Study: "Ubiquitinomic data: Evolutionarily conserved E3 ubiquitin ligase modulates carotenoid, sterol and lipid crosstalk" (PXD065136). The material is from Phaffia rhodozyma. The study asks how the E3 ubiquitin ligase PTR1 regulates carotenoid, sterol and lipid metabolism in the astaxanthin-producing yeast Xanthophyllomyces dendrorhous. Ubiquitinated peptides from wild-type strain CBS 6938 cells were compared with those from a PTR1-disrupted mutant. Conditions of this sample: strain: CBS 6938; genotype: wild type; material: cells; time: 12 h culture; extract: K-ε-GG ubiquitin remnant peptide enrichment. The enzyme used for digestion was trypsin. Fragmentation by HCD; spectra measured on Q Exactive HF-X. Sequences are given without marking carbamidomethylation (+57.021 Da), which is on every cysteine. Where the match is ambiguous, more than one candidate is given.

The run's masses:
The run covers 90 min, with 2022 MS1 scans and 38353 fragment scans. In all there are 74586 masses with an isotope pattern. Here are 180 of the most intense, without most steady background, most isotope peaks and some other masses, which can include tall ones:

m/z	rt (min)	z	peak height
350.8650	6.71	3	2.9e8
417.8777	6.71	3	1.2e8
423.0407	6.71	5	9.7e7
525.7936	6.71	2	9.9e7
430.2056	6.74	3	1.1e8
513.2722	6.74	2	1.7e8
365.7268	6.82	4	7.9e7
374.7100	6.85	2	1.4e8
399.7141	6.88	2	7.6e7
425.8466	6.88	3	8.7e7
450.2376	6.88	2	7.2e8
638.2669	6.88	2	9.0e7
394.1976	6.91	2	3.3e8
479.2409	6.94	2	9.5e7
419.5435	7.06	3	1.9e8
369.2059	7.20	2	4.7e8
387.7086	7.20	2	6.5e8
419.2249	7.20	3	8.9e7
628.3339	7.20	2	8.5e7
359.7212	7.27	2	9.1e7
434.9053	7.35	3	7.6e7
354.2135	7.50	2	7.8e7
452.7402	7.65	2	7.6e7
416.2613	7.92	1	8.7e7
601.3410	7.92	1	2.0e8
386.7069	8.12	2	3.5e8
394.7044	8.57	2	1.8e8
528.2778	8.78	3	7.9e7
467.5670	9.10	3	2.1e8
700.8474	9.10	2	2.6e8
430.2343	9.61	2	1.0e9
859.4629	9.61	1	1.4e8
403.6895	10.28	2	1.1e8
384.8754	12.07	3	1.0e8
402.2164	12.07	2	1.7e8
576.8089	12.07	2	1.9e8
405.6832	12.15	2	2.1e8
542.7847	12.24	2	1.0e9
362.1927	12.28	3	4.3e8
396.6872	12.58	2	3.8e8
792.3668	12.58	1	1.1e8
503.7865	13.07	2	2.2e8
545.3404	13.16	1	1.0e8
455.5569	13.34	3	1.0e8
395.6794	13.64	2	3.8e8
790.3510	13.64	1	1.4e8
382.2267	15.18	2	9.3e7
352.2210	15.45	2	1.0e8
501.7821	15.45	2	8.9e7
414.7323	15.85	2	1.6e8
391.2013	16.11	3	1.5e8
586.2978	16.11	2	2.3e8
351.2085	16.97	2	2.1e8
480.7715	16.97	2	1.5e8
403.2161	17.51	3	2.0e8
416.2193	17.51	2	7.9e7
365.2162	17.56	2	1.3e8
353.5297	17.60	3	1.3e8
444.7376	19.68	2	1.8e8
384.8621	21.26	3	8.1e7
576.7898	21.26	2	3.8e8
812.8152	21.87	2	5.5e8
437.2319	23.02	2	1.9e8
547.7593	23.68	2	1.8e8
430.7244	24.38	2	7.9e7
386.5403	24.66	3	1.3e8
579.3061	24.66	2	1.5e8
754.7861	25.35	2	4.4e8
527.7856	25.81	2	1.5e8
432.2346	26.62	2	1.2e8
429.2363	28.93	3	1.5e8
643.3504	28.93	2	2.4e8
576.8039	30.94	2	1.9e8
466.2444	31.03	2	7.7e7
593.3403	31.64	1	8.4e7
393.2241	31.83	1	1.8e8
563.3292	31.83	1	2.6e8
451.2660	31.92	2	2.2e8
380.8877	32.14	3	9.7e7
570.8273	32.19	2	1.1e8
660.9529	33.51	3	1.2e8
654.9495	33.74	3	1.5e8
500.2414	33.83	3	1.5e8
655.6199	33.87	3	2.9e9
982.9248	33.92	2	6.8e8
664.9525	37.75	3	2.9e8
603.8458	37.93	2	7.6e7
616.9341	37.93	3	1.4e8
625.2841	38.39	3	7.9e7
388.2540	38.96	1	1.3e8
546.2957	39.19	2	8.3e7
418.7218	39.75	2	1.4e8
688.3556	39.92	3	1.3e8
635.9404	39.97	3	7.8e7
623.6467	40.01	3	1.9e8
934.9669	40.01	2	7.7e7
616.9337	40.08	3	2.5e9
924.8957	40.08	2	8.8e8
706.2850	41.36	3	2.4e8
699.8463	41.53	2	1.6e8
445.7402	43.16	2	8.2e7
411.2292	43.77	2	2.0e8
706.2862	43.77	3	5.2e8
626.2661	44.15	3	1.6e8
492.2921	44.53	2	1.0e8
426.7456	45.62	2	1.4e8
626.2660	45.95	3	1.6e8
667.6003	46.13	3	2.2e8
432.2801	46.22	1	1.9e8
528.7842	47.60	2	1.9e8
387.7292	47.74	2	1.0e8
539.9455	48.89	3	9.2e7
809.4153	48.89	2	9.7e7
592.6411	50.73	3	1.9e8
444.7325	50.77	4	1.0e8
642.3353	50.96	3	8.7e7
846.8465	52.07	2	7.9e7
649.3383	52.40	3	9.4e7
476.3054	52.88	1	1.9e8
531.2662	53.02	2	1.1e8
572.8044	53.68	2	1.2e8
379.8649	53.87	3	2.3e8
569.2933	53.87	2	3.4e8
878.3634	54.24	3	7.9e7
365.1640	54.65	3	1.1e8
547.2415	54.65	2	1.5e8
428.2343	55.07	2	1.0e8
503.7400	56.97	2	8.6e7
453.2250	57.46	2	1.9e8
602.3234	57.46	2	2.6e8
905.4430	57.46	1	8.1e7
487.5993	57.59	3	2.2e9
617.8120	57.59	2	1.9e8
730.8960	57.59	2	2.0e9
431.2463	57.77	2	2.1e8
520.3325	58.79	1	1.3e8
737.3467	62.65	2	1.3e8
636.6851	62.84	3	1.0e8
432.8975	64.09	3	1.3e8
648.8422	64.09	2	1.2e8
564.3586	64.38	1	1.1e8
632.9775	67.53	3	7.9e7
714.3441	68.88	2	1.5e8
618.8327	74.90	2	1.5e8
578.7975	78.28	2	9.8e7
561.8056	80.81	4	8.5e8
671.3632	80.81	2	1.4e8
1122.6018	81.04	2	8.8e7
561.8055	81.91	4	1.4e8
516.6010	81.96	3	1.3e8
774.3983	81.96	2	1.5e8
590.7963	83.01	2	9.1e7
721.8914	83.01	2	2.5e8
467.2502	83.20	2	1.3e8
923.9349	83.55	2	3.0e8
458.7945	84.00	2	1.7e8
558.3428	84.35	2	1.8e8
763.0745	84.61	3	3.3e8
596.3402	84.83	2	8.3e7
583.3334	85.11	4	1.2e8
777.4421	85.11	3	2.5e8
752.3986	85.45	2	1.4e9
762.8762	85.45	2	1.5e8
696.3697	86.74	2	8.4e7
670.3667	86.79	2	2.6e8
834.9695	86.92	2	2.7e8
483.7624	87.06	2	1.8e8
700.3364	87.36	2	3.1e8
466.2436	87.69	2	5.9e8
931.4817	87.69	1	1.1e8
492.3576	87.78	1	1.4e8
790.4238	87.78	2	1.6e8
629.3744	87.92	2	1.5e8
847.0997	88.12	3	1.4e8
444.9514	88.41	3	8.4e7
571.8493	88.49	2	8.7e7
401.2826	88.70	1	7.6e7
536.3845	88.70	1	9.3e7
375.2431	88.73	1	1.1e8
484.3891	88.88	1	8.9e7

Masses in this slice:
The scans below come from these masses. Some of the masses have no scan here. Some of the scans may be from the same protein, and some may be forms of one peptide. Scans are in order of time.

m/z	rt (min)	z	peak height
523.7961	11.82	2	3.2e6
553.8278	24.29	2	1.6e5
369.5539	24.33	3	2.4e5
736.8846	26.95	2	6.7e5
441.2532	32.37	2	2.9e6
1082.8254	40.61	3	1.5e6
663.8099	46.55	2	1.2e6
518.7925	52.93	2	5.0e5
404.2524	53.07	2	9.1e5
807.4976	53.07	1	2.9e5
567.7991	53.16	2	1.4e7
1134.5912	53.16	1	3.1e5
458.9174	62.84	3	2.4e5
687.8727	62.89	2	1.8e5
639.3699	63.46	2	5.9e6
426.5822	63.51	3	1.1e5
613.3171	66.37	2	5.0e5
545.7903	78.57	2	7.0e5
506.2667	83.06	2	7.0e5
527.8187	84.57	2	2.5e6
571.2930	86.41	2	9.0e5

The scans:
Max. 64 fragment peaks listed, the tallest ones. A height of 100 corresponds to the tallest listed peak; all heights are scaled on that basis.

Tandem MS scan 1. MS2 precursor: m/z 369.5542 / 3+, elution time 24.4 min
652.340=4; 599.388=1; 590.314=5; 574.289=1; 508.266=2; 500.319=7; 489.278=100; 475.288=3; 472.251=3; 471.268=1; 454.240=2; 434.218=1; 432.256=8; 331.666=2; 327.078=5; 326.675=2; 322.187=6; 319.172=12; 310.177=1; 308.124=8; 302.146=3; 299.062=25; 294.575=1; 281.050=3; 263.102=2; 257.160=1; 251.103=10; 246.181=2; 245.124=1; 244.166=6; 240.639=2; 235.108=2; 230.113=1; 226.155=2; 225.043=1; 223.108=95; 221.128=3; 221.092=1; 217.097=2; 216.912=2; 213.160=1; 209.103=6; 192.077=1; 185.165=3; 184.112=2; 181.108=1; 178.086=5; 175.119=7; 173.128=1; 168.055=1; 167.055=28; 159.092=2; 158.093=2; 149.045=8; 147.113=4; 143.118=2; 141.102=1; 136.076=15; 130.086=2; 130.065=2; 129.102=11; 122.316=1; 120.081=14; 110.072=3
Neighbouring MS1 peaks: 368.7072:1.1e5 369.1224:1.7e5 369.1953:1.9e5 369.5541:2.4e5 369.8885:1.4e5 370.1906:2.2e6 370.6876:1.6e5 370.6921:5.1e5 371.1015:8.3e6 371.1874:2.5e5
Interpreted peaks: y1 147.113 | y2 244.166 | y5 500.319 | y6 599.388 | b2 209.103 | b3 322.187 | b4 508.266 | y1-H2O 129.102 | y1-NH3 130.086 | y2-H2O 226.155 | a2 181.108 | imm. H 110.072 | imm. W 159.092
Potential peptides:
1. AHLWVGAKPK, probability 0.90
Likely interfering peptide: SYGLGSR [z=2] - y1 175.119 | b2 251.103 | b3 308.124 | y3 319.172 | y4 432.256 | y5 489.278 | y6 652.340

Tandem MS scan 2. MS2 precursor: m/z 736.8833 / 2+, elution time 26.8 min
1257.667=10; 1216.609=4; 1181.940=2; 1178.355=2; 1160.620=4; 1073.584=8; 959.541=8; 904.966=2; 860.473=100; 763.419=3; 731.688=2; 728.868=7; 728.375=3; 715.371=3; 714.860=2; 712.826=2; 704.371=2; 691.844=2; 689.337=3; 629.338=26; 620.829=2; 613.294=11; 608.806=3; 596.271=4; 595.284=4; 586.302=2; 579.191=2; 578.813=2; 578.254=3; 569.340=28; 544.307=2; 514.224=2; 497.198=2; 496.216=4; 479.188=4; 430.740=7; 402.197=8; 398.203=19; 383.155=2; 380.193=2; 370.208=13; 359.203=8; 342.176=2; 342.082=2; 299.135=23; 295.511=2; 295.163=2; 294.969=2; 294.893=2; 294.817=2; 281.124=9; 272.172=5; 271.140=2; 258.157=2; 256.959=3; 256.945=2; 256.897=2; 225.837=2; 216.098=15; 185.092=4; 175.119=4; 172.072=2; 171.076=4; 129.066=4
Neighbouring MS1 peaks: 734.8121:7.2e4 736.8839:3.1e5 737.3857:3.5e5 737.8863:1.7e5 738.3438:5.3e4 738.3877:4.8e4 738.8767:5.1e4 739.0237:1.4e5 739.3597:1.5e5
Interpreted peaks: y1 175.119 | y2 272.172 | y3 359.203 | y5 569.340 | y7 763.419 | y8 860.473 | y8^2 430.740 | y9 959.541 | y10 1073.584 | y11 1160.620 | y12 1257.667 | y12^2 629.338 | b2 216.098 | b5 514.224 | b6 613.294 | y3-NH3 342.176 | y12-NH3^2 620.829 | b4-NH3 383.155 | b5-H2O 496.216 | b5-NH3 497.198 | b6-H2O 595.284 | b6-NH3 596.271 | prec-NH3^2 728.375 | PS internal 185.092 | NPS-H2O internal 281.124 | NPS internal 299.135 | PSNV internal 398.203
Potential peptides:
1. TNPSNVPGHPISPR, probability 0.99

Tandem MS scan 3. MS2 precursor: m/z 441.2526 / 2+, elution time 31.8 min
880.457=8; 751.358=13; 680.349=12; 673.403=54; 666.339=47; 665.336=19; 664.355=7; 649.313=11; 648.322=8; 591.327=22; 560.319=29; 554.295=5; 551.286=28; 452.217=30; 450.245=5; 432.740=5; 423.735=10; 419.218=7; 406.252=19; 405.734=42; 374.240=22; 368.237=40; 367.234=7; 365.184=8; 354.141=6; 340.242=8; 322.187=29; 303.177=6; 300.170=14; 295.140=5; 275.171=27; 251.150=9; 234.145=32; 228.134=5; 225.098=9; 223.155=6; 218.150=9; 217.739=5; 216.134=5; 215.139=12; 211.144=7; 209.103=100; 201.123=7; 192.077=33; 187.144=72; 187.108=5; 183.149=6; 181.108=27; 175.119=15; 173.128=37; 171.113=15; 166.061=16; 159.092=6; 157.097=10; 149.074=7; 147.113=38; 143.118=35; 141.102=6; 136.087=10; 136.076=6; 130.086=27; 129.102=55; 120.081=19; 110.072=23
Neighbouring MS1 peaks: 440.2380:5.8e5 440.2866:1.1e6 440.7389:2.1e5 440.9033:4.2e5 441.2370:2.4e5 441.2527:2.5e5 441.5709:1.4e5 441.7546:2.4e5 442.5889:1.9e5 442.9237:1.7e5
Compared with scan 1, this peptide measures about 225.15 Da lighter. The peaks in common include that scan's b2, b3 and y1. Shifted by that mass: scan 1's y5 to 275.171 (y3 here), y6 to 374.240 (y4 here).
Interpreted peaks: y1 147.113 | y2 218.150 | y3 275.171 | y4 374.240 | y5 560.319 | y6 673.403 | y7^2 405.734 | b2 209.103 | b3 322.187 | b6 664.355 | y1-H2O 129.102 | y1-NH3 130.086 | y2-NH3 201.123 | a2 181.108 | prec-NH3^2 432.740 | VGA internal 228.134 | imm. H 110.072 | imm. W 159.092
Potential peptides:
1. AHLWVGAK, probability 0.99

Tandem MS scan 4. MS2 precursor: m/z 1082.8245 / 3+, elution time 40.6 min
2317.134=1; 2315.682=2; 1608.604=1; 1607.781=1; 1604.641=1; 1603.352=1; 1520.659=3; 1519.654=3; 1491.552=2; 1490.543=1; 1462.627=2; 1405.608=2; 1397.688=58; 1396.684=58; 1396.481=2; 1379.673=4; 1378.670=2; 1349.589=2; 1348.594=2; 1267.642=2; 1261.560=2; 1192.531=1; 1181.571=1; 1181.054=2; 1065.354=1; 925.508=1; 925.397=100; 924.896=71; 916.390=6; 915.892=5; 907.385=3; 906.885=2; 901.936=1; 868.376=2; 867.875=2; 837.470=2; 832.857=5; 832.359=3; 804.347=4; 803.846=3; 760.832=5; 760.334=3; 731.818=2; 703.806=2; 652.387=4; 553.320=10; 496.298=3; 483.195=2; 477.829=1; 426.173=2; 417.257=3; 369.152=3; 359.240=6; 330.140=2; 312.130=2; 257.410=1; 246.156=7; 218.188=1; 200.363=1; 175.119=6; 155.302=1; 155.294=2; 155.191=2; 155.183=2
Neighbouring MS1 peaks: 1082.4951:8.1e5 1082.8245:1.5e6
Interpreted peaks: none made
Potential peptides: unknown

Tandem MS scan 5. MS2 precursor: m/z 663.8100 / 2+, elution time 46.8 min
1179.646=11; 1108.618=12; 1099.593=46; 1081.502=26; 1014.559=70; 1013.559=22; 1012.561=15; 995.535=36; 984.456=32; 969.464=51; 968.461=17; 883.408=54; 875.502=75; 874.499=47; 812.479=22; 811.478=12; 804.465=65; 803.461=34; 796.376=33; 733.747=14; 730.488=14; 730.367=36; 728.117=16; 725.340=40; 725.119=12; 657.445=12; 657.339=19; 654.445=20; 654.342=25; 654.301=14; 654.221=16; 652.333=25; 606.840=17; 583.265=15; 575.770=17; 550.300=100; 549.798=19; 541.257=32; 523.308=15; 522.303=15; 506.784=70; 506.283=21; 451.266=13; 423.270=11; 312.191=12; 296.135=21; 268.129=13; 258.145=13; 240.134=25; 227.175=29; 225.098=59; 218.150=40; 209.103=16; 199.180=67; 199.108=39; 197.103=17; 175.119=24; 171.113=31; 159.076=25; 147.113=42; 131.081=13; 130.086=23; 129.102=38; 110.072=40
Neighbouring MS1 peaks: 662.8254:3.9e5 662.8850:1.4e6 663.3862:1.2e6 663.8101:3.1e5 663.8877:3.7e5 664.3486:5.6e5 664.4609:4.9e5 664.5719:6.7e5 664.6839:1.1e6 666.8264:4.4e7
Interpreted peaks: y1 175.119 | y4 583.265 | y5 654.301 | y6 725.340 | y7 796.376 | y8 883.408 | y9 984.456 | y10 1081.502 | y10^2 541.257 | b2 159.076 | y11-H2O^2 575.770 | a2 131.081
Potential peptides:
1. SASPTSAAACFTR, probability 0.99

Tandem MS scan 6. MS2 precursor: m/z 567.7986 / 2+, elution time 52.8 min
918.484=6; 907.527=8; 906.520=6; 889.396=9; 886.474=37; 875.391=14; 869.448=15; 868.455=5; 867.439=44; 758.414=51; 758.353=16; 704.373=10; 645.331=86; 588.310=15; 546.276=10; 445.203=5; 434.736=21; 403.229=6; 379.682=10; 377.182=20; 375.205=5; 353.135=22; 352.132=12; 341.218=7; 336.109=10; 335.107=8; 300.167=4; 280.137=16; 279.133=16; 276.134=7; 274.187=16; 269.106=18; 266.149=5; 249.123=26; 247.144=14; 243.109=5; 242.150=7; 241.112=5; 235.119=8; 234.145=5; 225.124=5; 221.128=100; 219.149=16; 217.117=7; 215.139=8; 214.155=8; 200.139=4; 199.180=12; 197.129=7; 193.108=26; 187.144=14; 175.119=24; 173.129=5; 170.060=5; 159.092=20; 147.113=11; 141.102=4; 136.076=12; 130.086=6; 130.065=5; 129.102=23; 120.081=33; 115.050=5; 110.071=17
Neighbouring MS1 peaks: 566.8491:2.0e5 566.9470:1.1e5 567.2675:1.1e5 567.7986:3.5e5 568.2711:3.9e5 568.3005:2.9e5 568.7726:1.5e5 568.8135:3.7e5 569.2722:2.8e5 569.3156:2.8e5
Interpreted peaks: y1 175.119 | y2 274.187 | y3 403.229 | y5 588.310 | y6 645.331 | y7 758.414 | y8 886.474 | b2 249.123 | b3 377.182 | y8-H2O 868.455 | y8-NH3 869.448 | y8-H2O^2 434.736 | a2 221.128 | GG internal 115.050 | QL-CO internal 214.155 | QL internal 242.150 | GGQ internal 243.109 | FQ internal 276.134 | imm. F 120.081
Potential peptides:
1. TFQLGGQEVR, probability 0.99

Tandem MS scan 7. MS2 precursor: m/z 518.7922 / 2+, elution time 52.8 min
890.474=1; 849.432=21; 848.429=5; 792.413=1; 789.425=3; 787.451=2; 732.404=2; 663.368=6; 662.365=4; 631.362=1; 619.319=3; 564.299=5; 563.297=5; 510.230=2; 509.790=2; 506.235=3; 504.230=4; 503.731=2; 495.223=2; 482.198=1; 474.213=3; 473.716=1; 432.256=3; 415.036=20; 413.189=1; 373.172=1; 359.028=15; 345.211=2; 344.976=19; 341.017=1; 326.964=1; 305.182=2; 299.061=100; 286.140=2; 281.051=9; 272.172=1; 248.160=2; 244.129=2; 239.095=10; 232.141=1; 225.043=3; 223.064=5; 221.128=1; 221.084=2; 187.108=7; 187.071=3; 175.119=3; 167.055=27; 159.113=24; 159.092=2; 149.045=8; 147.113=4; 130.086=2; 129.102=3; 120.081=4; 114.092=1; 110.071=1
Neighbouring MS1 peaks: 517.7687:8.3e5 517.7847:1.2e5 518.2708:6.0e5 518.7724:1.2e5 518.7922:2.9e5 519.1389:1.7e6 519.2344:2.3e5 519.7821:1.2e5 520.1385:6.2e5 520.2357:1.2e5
Interpreted peaks: y1 147.113 | y2 248.160 | y3 305.182 | b4 506.235 | b5 619.319 | b6 732.404 | b7 789.425 | b8 890.474 | y1-H2O 129.102 | y1-NH3 130.086 | prec-H2O^2 509.790 | imm. F 120.081
Potential peptides:
1. SRFDILGTK, probability 0.90
Likely interfering peptide: SVGEVMSIGR [z=2] - y1 175.119 | b2 187.108 | y2 232.141 | b3 244.129 | b4 373.172 | y4 432.256 | y5 563.297 | y6 662.365 | y8 848.429

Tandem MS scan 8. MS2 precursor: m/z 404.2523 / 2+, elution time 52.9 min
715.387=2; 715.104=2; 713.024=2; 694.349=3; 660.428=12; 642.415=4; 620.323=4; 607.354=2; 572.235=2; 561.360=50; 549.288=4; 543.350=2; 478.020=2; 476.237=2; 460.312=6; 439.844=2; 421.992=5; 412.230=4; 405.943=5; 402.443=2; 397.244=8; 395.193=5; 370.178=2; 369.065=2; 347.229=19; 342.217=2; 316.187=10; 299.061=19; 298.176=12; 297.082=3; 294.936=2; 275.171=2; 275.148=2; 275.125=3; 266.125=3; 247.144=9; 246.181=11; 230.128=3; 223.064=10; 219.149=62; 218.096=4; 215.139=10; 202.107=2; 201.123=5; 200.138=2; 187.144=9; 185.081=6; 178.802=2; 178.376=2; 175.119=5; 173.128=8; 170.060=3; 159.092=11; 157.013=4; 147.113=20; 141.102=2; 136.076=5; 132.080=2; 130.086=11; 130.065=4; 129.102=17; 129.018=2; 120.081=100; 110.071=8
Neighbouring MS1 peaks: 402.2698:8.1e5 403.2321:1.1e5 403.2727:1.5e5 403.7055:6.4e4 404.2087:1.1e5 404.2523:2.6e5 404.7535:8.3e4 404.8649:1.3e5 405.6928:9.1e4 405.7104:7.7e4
Interpreted peaks: y1 147.113 | y2 246.181 | y3 347.229 | y4 460.312 | y5 561.360 | y6 660.428 | b2 247.144 | y1-H2O 129.102 | y1-NH3 130.086 | y5-H2O 543.350 | y6-H2O 642.415 | a2 219.149 | VT-CO internal 173.128 | TI-CO internal 187.144 | VT internal 201.123 | TI internal 215.139 | TIT-H2O internal 298.176 | TIT internal 316.187 | imm. F 120.081
Potential peptides:
1. FVTITVK, probability 0.99

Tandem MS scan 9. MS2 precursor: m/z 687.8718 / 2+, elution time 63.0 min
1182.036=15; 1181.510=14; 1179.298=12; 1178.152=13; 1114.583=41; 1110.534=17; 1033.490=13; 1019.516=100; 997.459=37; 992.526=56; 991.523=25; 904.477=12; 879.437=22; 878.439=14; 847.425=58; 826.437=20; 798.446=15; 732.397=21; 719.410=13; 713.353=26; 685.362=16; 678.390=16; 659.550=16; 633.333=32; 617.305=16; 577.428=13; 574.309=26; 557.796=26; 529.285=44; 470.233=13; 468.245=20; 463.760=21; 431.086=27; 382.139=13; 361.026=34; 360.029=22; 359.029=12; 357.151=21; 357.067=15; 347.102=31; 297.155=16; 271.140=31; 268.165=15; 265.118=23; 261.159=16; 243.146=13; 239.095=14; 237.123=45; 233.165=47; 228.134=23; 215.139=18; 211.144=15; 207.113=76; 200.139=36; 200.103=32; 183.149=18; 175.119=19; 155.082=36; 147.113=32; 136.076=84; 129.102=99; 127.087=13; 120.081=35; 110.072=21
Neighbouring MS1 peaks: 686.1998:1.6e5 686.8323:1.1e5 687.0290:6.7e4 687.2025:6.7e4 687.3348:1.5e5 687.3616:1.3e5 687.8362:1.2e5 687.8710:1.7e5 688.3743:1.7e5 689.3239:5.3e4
Interpreted peaks: y1 175.119 | y4 633.333 | y5 732.397 | y6 847.425 | y8^2 529.285 | y9 1114.583 | y9^2 557.796 | b2 261.159 | b2-H2O 243.146 | a2 233.165 | GPI internal 268.165 | imm. F 120.081
Potential peptides:
1. LFGPIDVEK[+114.0429]SR, probability 0.85
2. something unlisted, probability 0.15

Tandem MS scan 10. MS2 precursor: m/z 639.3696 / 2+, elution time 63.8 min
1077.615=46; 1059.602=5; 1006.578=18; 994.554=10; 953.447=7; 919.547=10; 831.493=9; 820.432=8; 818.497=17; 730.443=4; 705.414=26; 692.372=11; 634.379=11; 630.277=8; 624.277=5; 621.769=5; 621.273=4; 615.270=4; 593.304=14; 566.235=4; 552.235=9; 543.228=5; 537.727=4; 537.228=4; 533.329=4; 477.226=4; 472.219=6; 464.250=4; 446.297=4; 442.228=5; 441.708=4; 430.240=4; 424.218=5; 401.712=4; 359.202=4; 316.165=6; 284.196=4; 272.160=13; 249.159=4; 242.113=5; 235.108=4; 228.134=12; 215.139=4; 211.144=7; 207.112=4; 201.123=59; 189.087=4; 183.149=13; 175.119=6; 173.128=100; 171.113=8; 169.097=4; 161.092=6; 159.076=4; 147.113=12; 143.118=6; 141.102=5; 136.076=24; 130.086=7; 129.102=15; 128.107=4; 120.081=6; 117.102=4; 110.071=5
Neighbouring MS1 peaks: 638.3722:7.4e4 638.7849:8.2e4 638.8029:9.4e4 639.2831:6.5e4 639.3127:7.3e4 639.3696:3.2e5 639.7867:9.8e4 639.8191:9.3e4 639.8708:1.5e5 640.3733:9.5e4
Interpreted peaks: y1 147.113 | y4 446.297 | y5 533.329 | y6 634.379 | y7 705.414 | y8 818.497 | y9 919.547 | y10 1006.578 | y11 1077.615 | b2 201.123 | b3 272.160 | y1-H2O 129.102 | y1-NH3 130.086 | y11-H2O 1059.602 | b5-H2O 442.228 | a2 173.128 | VA-CO internal 143.118 | AS internal 159.076 | ST-CO internal 161.092 | VA internal 171.113 | ST internal 189.087 | TI internal 215.139
Potential peptides:
1. TVASTIATSSLVK, probability 0.99

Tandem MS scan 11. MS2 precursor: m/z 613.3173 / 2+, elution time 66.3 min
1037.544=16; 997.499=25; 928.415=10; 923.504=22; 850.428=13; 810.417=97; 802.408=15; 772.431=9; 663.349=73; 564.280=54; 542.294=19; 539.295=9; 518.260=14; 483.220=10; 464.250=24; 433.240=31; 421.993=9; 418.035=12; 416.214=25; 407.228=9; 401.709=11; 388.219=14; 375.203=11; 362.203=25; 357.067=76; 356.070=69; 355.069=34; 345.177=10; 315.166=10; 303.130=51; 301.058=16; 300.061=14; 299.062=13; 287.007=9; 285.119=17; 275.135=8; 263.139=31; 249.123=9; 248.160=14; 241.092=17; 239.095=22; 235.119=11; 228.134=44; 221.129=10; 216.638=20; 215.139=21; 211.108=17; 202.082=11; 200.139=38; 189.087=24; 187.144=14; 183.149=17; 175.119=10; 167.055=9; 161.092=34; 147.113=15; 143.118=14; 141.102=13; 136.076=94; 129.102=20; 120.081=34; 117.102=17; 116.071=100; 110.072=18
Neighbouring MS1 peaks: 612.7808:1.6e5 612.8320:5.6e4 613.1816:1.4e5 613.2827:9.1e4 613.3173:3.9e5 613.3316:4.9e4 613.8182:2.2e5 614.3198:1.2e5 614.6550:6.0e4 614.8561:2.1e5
Interpreted peaks: y1 147.113 | y2 248.160 | y3 362.203 | y4 433.240 | y5 564.280 | y6 663.349 | y7 810.417 | y8 923.504 | y9 1037.544 | b2 189.087 | b3 303.130 | b4 416.214 | y1-H2O 129.102 | y3-NH3 345.177 | b3-H2O 285.119 | a2 161.092 | a3 275.135 | a4 388.219 | SNL internal 315.166 | NLF internal 375.203 | imm. F 120.081
Potential peptides:
1. TSNLFVMANTK, probability 0.99

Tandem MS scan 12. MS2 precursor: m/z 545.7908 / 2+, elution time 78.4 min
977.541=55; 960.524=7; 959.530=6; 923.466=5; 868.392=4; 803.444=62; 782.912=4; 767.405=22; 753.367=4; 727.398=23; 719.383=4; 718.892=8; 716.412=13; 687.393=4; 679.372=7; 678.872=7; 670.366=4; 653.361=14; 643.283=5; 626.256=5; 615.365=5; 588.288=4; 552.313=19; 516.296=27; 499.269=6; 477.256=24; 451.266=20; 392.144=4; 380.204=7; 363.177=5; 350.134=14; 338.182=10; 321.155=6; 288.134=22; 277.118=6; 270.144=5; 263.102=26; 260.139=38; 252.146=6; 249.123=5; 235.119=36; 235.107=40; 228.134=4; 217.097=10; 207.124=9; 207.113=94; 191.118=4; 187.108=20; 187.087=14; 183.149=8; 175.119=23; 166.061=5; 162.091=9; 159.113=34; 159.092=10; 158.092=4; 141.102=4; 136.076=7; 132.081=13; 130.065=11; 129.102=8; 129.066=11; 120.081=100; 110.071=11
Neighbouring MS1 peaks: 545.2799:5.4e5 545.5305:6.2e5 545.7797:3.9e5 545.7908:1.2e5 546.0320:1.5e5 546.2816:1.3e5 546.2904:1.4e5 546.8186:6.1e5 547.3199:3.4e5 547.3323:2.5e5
Interpreted peaks: y1 175.119 | y4 516.296 | y5 615.365 | y6 716.412 | y7 803.444 | b2 288.134 | y1-NH3 158.092 | y4-NH3 499.269 | a2 260.139 | imm. W 159.092
Potential peptides:
1. TWSTVPMLR, probability 0.90

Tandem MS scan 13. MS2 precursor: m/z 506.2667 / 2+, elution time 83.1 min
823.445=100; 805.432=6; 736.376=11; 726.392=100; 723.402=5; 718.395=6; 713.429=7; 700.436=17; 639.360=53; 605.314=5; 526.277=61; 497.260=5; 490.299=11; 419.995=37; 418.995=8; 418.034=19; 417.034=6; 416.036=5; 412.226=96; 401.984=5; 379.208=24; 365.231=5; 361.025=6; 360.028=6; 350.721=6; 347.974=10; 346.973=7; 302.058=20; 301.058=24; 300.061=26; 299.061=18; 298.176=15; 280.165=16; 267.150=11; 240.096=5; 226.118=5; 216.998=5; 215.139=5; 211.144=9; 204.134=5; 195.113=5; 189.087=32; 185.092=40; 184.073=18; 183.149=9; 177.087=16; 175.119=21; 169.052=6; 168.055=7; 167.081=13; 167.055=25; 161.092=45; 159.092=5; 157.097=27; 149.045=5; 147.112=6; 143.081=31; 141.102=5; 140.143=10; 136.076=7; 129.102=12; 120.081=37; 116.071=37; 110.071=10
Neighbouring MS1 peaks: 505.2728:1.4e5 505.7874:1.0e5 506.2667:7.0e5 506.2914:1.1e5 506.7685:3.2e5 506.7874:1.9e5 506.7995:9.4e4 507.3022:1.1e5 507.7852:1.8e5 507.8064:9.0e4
Interpreted peaks: y1 175.119 | y3 379.208 | y4 526.277 | y5 639.360 | y6 726.392 | y7 823.445 | y7^2 412.226 | b2 189.087 | y7-H2O 805.432 | a2 161.092 | prec-H2O^2 497.260 | PS-CO internal 157.097 | PS-H2O internal 167.081 | PS internal 185.092 | PSL-H2O internal 280.165 | PSL internal 298.176 | imm. F 120.081
Potential peptides:
1. STPSLFGFR, probability 0.99

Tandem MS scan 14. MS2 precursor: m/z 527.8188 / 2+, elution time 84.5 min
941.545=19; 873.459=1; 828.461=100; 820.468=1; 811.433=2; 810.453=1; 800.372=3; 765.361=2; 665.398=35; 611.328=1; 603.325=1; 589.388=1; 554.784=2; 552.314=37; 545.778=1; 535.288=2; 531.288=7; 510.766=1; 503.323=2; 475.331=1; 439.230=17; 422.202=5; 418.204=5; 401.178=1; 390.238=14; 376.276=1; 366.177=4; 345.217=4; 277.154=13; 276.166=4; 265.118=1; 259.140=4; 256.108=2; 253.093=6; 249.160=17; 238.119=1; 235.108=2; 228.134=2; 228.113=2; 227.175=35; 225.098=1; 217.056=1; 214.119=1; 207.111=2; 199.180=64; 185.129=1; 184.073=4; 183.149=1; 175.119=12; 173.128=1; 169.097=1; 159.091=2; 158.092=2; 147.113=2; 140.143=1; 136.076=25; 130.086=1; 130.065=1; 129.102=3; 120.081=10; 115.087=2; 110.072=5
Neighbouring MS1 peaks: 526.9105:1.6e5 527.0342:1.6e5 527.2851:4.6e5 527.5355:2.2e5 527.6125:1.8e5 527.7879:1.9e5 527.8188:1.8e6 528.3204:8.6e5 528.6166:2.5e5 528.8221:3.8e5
Interpreted peaks: y1 175.119 | y2 276.166 | y3 439.230 | y4 552.314 | y5 665.398 | y6 828.461 | y7 941.545 | b2 227.175 | b3 390.238 | b4 503.323 | y1-NH3 158.092 | y2-NH3 259.140 | y3-NH3 422.202 | y4-NH3 535.288 | y6-H2O 810.453 | y6-NH3 811.433 | a2 199.180 | a4 475.331 | LY-CO internal 249.160 | YT internal 265.118 | LY internal 277.154 | imm. Y 136.076
Potential peptides:
1. ILYLLYTR, probability 0.99

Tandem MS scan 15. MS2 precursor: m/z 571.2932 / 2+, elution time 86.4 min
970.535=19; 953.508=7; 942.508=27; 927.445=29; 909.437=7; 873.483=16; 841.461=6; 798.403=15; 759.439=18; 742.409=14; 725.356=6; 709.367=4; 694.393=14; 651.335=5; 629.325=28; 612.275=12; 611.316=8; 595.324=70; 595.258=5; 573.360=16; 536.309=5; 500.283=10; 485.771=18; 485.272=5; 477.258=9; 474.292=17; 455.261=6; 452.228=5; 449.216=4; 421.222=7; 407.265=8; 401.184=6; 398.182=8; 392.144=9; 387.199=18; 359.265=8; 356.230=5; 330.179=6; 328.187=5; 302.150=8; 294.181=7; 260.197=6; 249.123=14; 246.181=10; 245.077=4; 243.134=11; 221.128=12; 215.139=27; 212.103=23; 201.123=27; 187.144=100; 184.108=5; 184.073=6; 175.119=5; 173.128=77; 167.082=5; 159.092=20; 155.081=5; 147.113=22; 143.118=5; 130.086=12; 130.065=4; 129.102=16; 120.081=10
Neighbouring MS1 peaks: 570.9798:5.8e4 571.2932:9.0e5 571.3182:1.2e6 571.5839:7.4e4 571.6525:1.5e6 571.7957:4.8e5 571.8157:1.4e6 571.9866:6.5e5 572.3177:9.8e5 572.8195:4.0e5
Interpreted peaks: y1 147.113 | y2 260.197 | y3 407.265 | y4 536.309 | y5 651.335 | y6 798.403 | y7 927.445 | b2 215.139 | y1-H2O 129.102 | y1-NH3 130.086 | y7-H2O 909.437 | a2 187.144 | EFD internal 392.144 | imm. F 120.081
Potential peptides:
1. TLEFDEFLK, probability 0.99
Likely interfering peptide: TVTFVPGFFK [z=2] - b2 201.123 | y2 294.181 | y5 595.324 | y6 694.393 | y7 841.461 | y8 942.508

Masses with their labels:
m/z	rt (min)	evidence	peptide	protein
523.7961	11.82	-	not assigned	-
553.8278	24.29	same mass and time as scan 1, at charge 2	AHLWVGAKPK	Zn2-binding protein Melusin/RAR1, contains CHORD domain (A0A0F7SLB0)
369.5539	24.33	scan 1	AHLWVGAKPK	Zn2-binding protein Melusin/RAR1, contains CHORD domain (A0A0F7SLB0)
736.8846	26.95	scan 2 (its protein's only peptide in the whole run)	TNPSNVPGHPISPR	Protein phosphatase 4 regulatory subunit 2 related protein (A0A0F7SYM2) (rests on one peptide)
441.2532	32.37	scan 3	AHLWVGAK	Zn2-binding protein Melusin/RAR1, contains CHORD domain (A0A0F7SLB0)
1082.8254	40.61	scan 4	not assigned	-
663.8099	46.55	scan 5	SASPTSAAACFTR	Arginine biosynthesis bifunctional protein ArgJ, mitochondrial (A0A0F7SVU0)
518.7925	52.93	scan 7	SRFDILGTK	Zn2-binding protein Melusin/RAR1, contains CHORD domain (A0A0F7SLB0)
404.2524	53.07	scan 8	FVTITVK	Arginine biosynthesis bifunctional protein ArgJ, mitochondrial (A0A0F7SVU0)
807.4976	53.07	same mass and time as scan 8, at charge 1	FVTITVK	Arginine biosynthesis bifunctional protein ArgJ, mitochondrial (A0A0F7SVU0)
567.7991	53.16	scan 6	TFQLGGQEVR	Arginine biosynthesis bifunctional protein ArgJ, mitochondrial (A0A0F7SVU0)
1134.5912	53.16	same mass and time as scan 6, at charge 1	TFQLGGQEVR	Arginine biosynthesis bifunctional protein ArgJ, mitochondrial (A0A0F7SVU0)
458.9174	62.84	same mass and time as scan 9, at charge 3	LFGPIDVEK[+114.0429]SR	Zn2-binding protein Melusin/RAR1, contains CHORD domain (A0A0F7SLB0)
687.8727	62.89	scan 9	LFGPIDVEK[+114.0429]SR	Zn2-binding protein Melusin/RAR1, contains CHORD domain (A0A0F7SLB0)
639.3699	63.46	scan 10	TVASTIATSSLVK	Arginine biosynthesis bifunctional protein ArgJ, mitochondrial (A0A0F7SVU0)
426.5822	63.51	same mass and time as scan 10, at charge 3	TVASTIATSSLVK	Arginine biosynthesis bifunctional protein ArgJ, mitochondrial (A0A0F7SVU0)
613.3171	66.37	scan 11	TSNLFVMANTK	Leucine permease transcriptional regulator (A0A0F7SG54)
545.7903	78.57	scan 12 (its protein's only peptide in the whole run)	TWSTVPMLR	Uncharacterized protein (A0A0F7SFN2) (rests on one peptide)
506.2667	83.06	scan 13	STPSLFGFR	Nuclear control of ATP synthase 2 (A0A0F7SGB7)
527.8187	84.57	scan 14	ILYLLYTR	Leucine permease transcriptional regulator (A0A0F7SG54)
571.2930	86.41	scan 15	TLEFDEFLK	Zn2-binding protein Melusin/RAR1, contains CHORD domain (A0A0F7SLB0)

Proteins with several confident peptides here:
- Scans 1, 3, 7, 9 and 15: 5 peptides of Zn2-binding protein Melusin/RAR1, contains CHORD domain (A0A0F7SLB0, Phaffia rhodozyma). These scans cover residues 205-213, 222-231 and 296-313 of its 331 residues.
- Scans 5, 6, 8 and 10: 4 peptides of Arginine biosynthesis bifunctional protein ArgJ, mitochondrial (A0A0F7SVU0, Phaffia rhodozyma). These scans cover residues 73-85, 206-215, 334-340 and 350-362 of its 468 residues.
- Scans 11 and 14: 2 peptides of Leucine permease transcriptional regulator (A0A0F7SG54, Phaffia rhodozyma). These scans cover residues 115-125 and 319-326 of its 476 residues.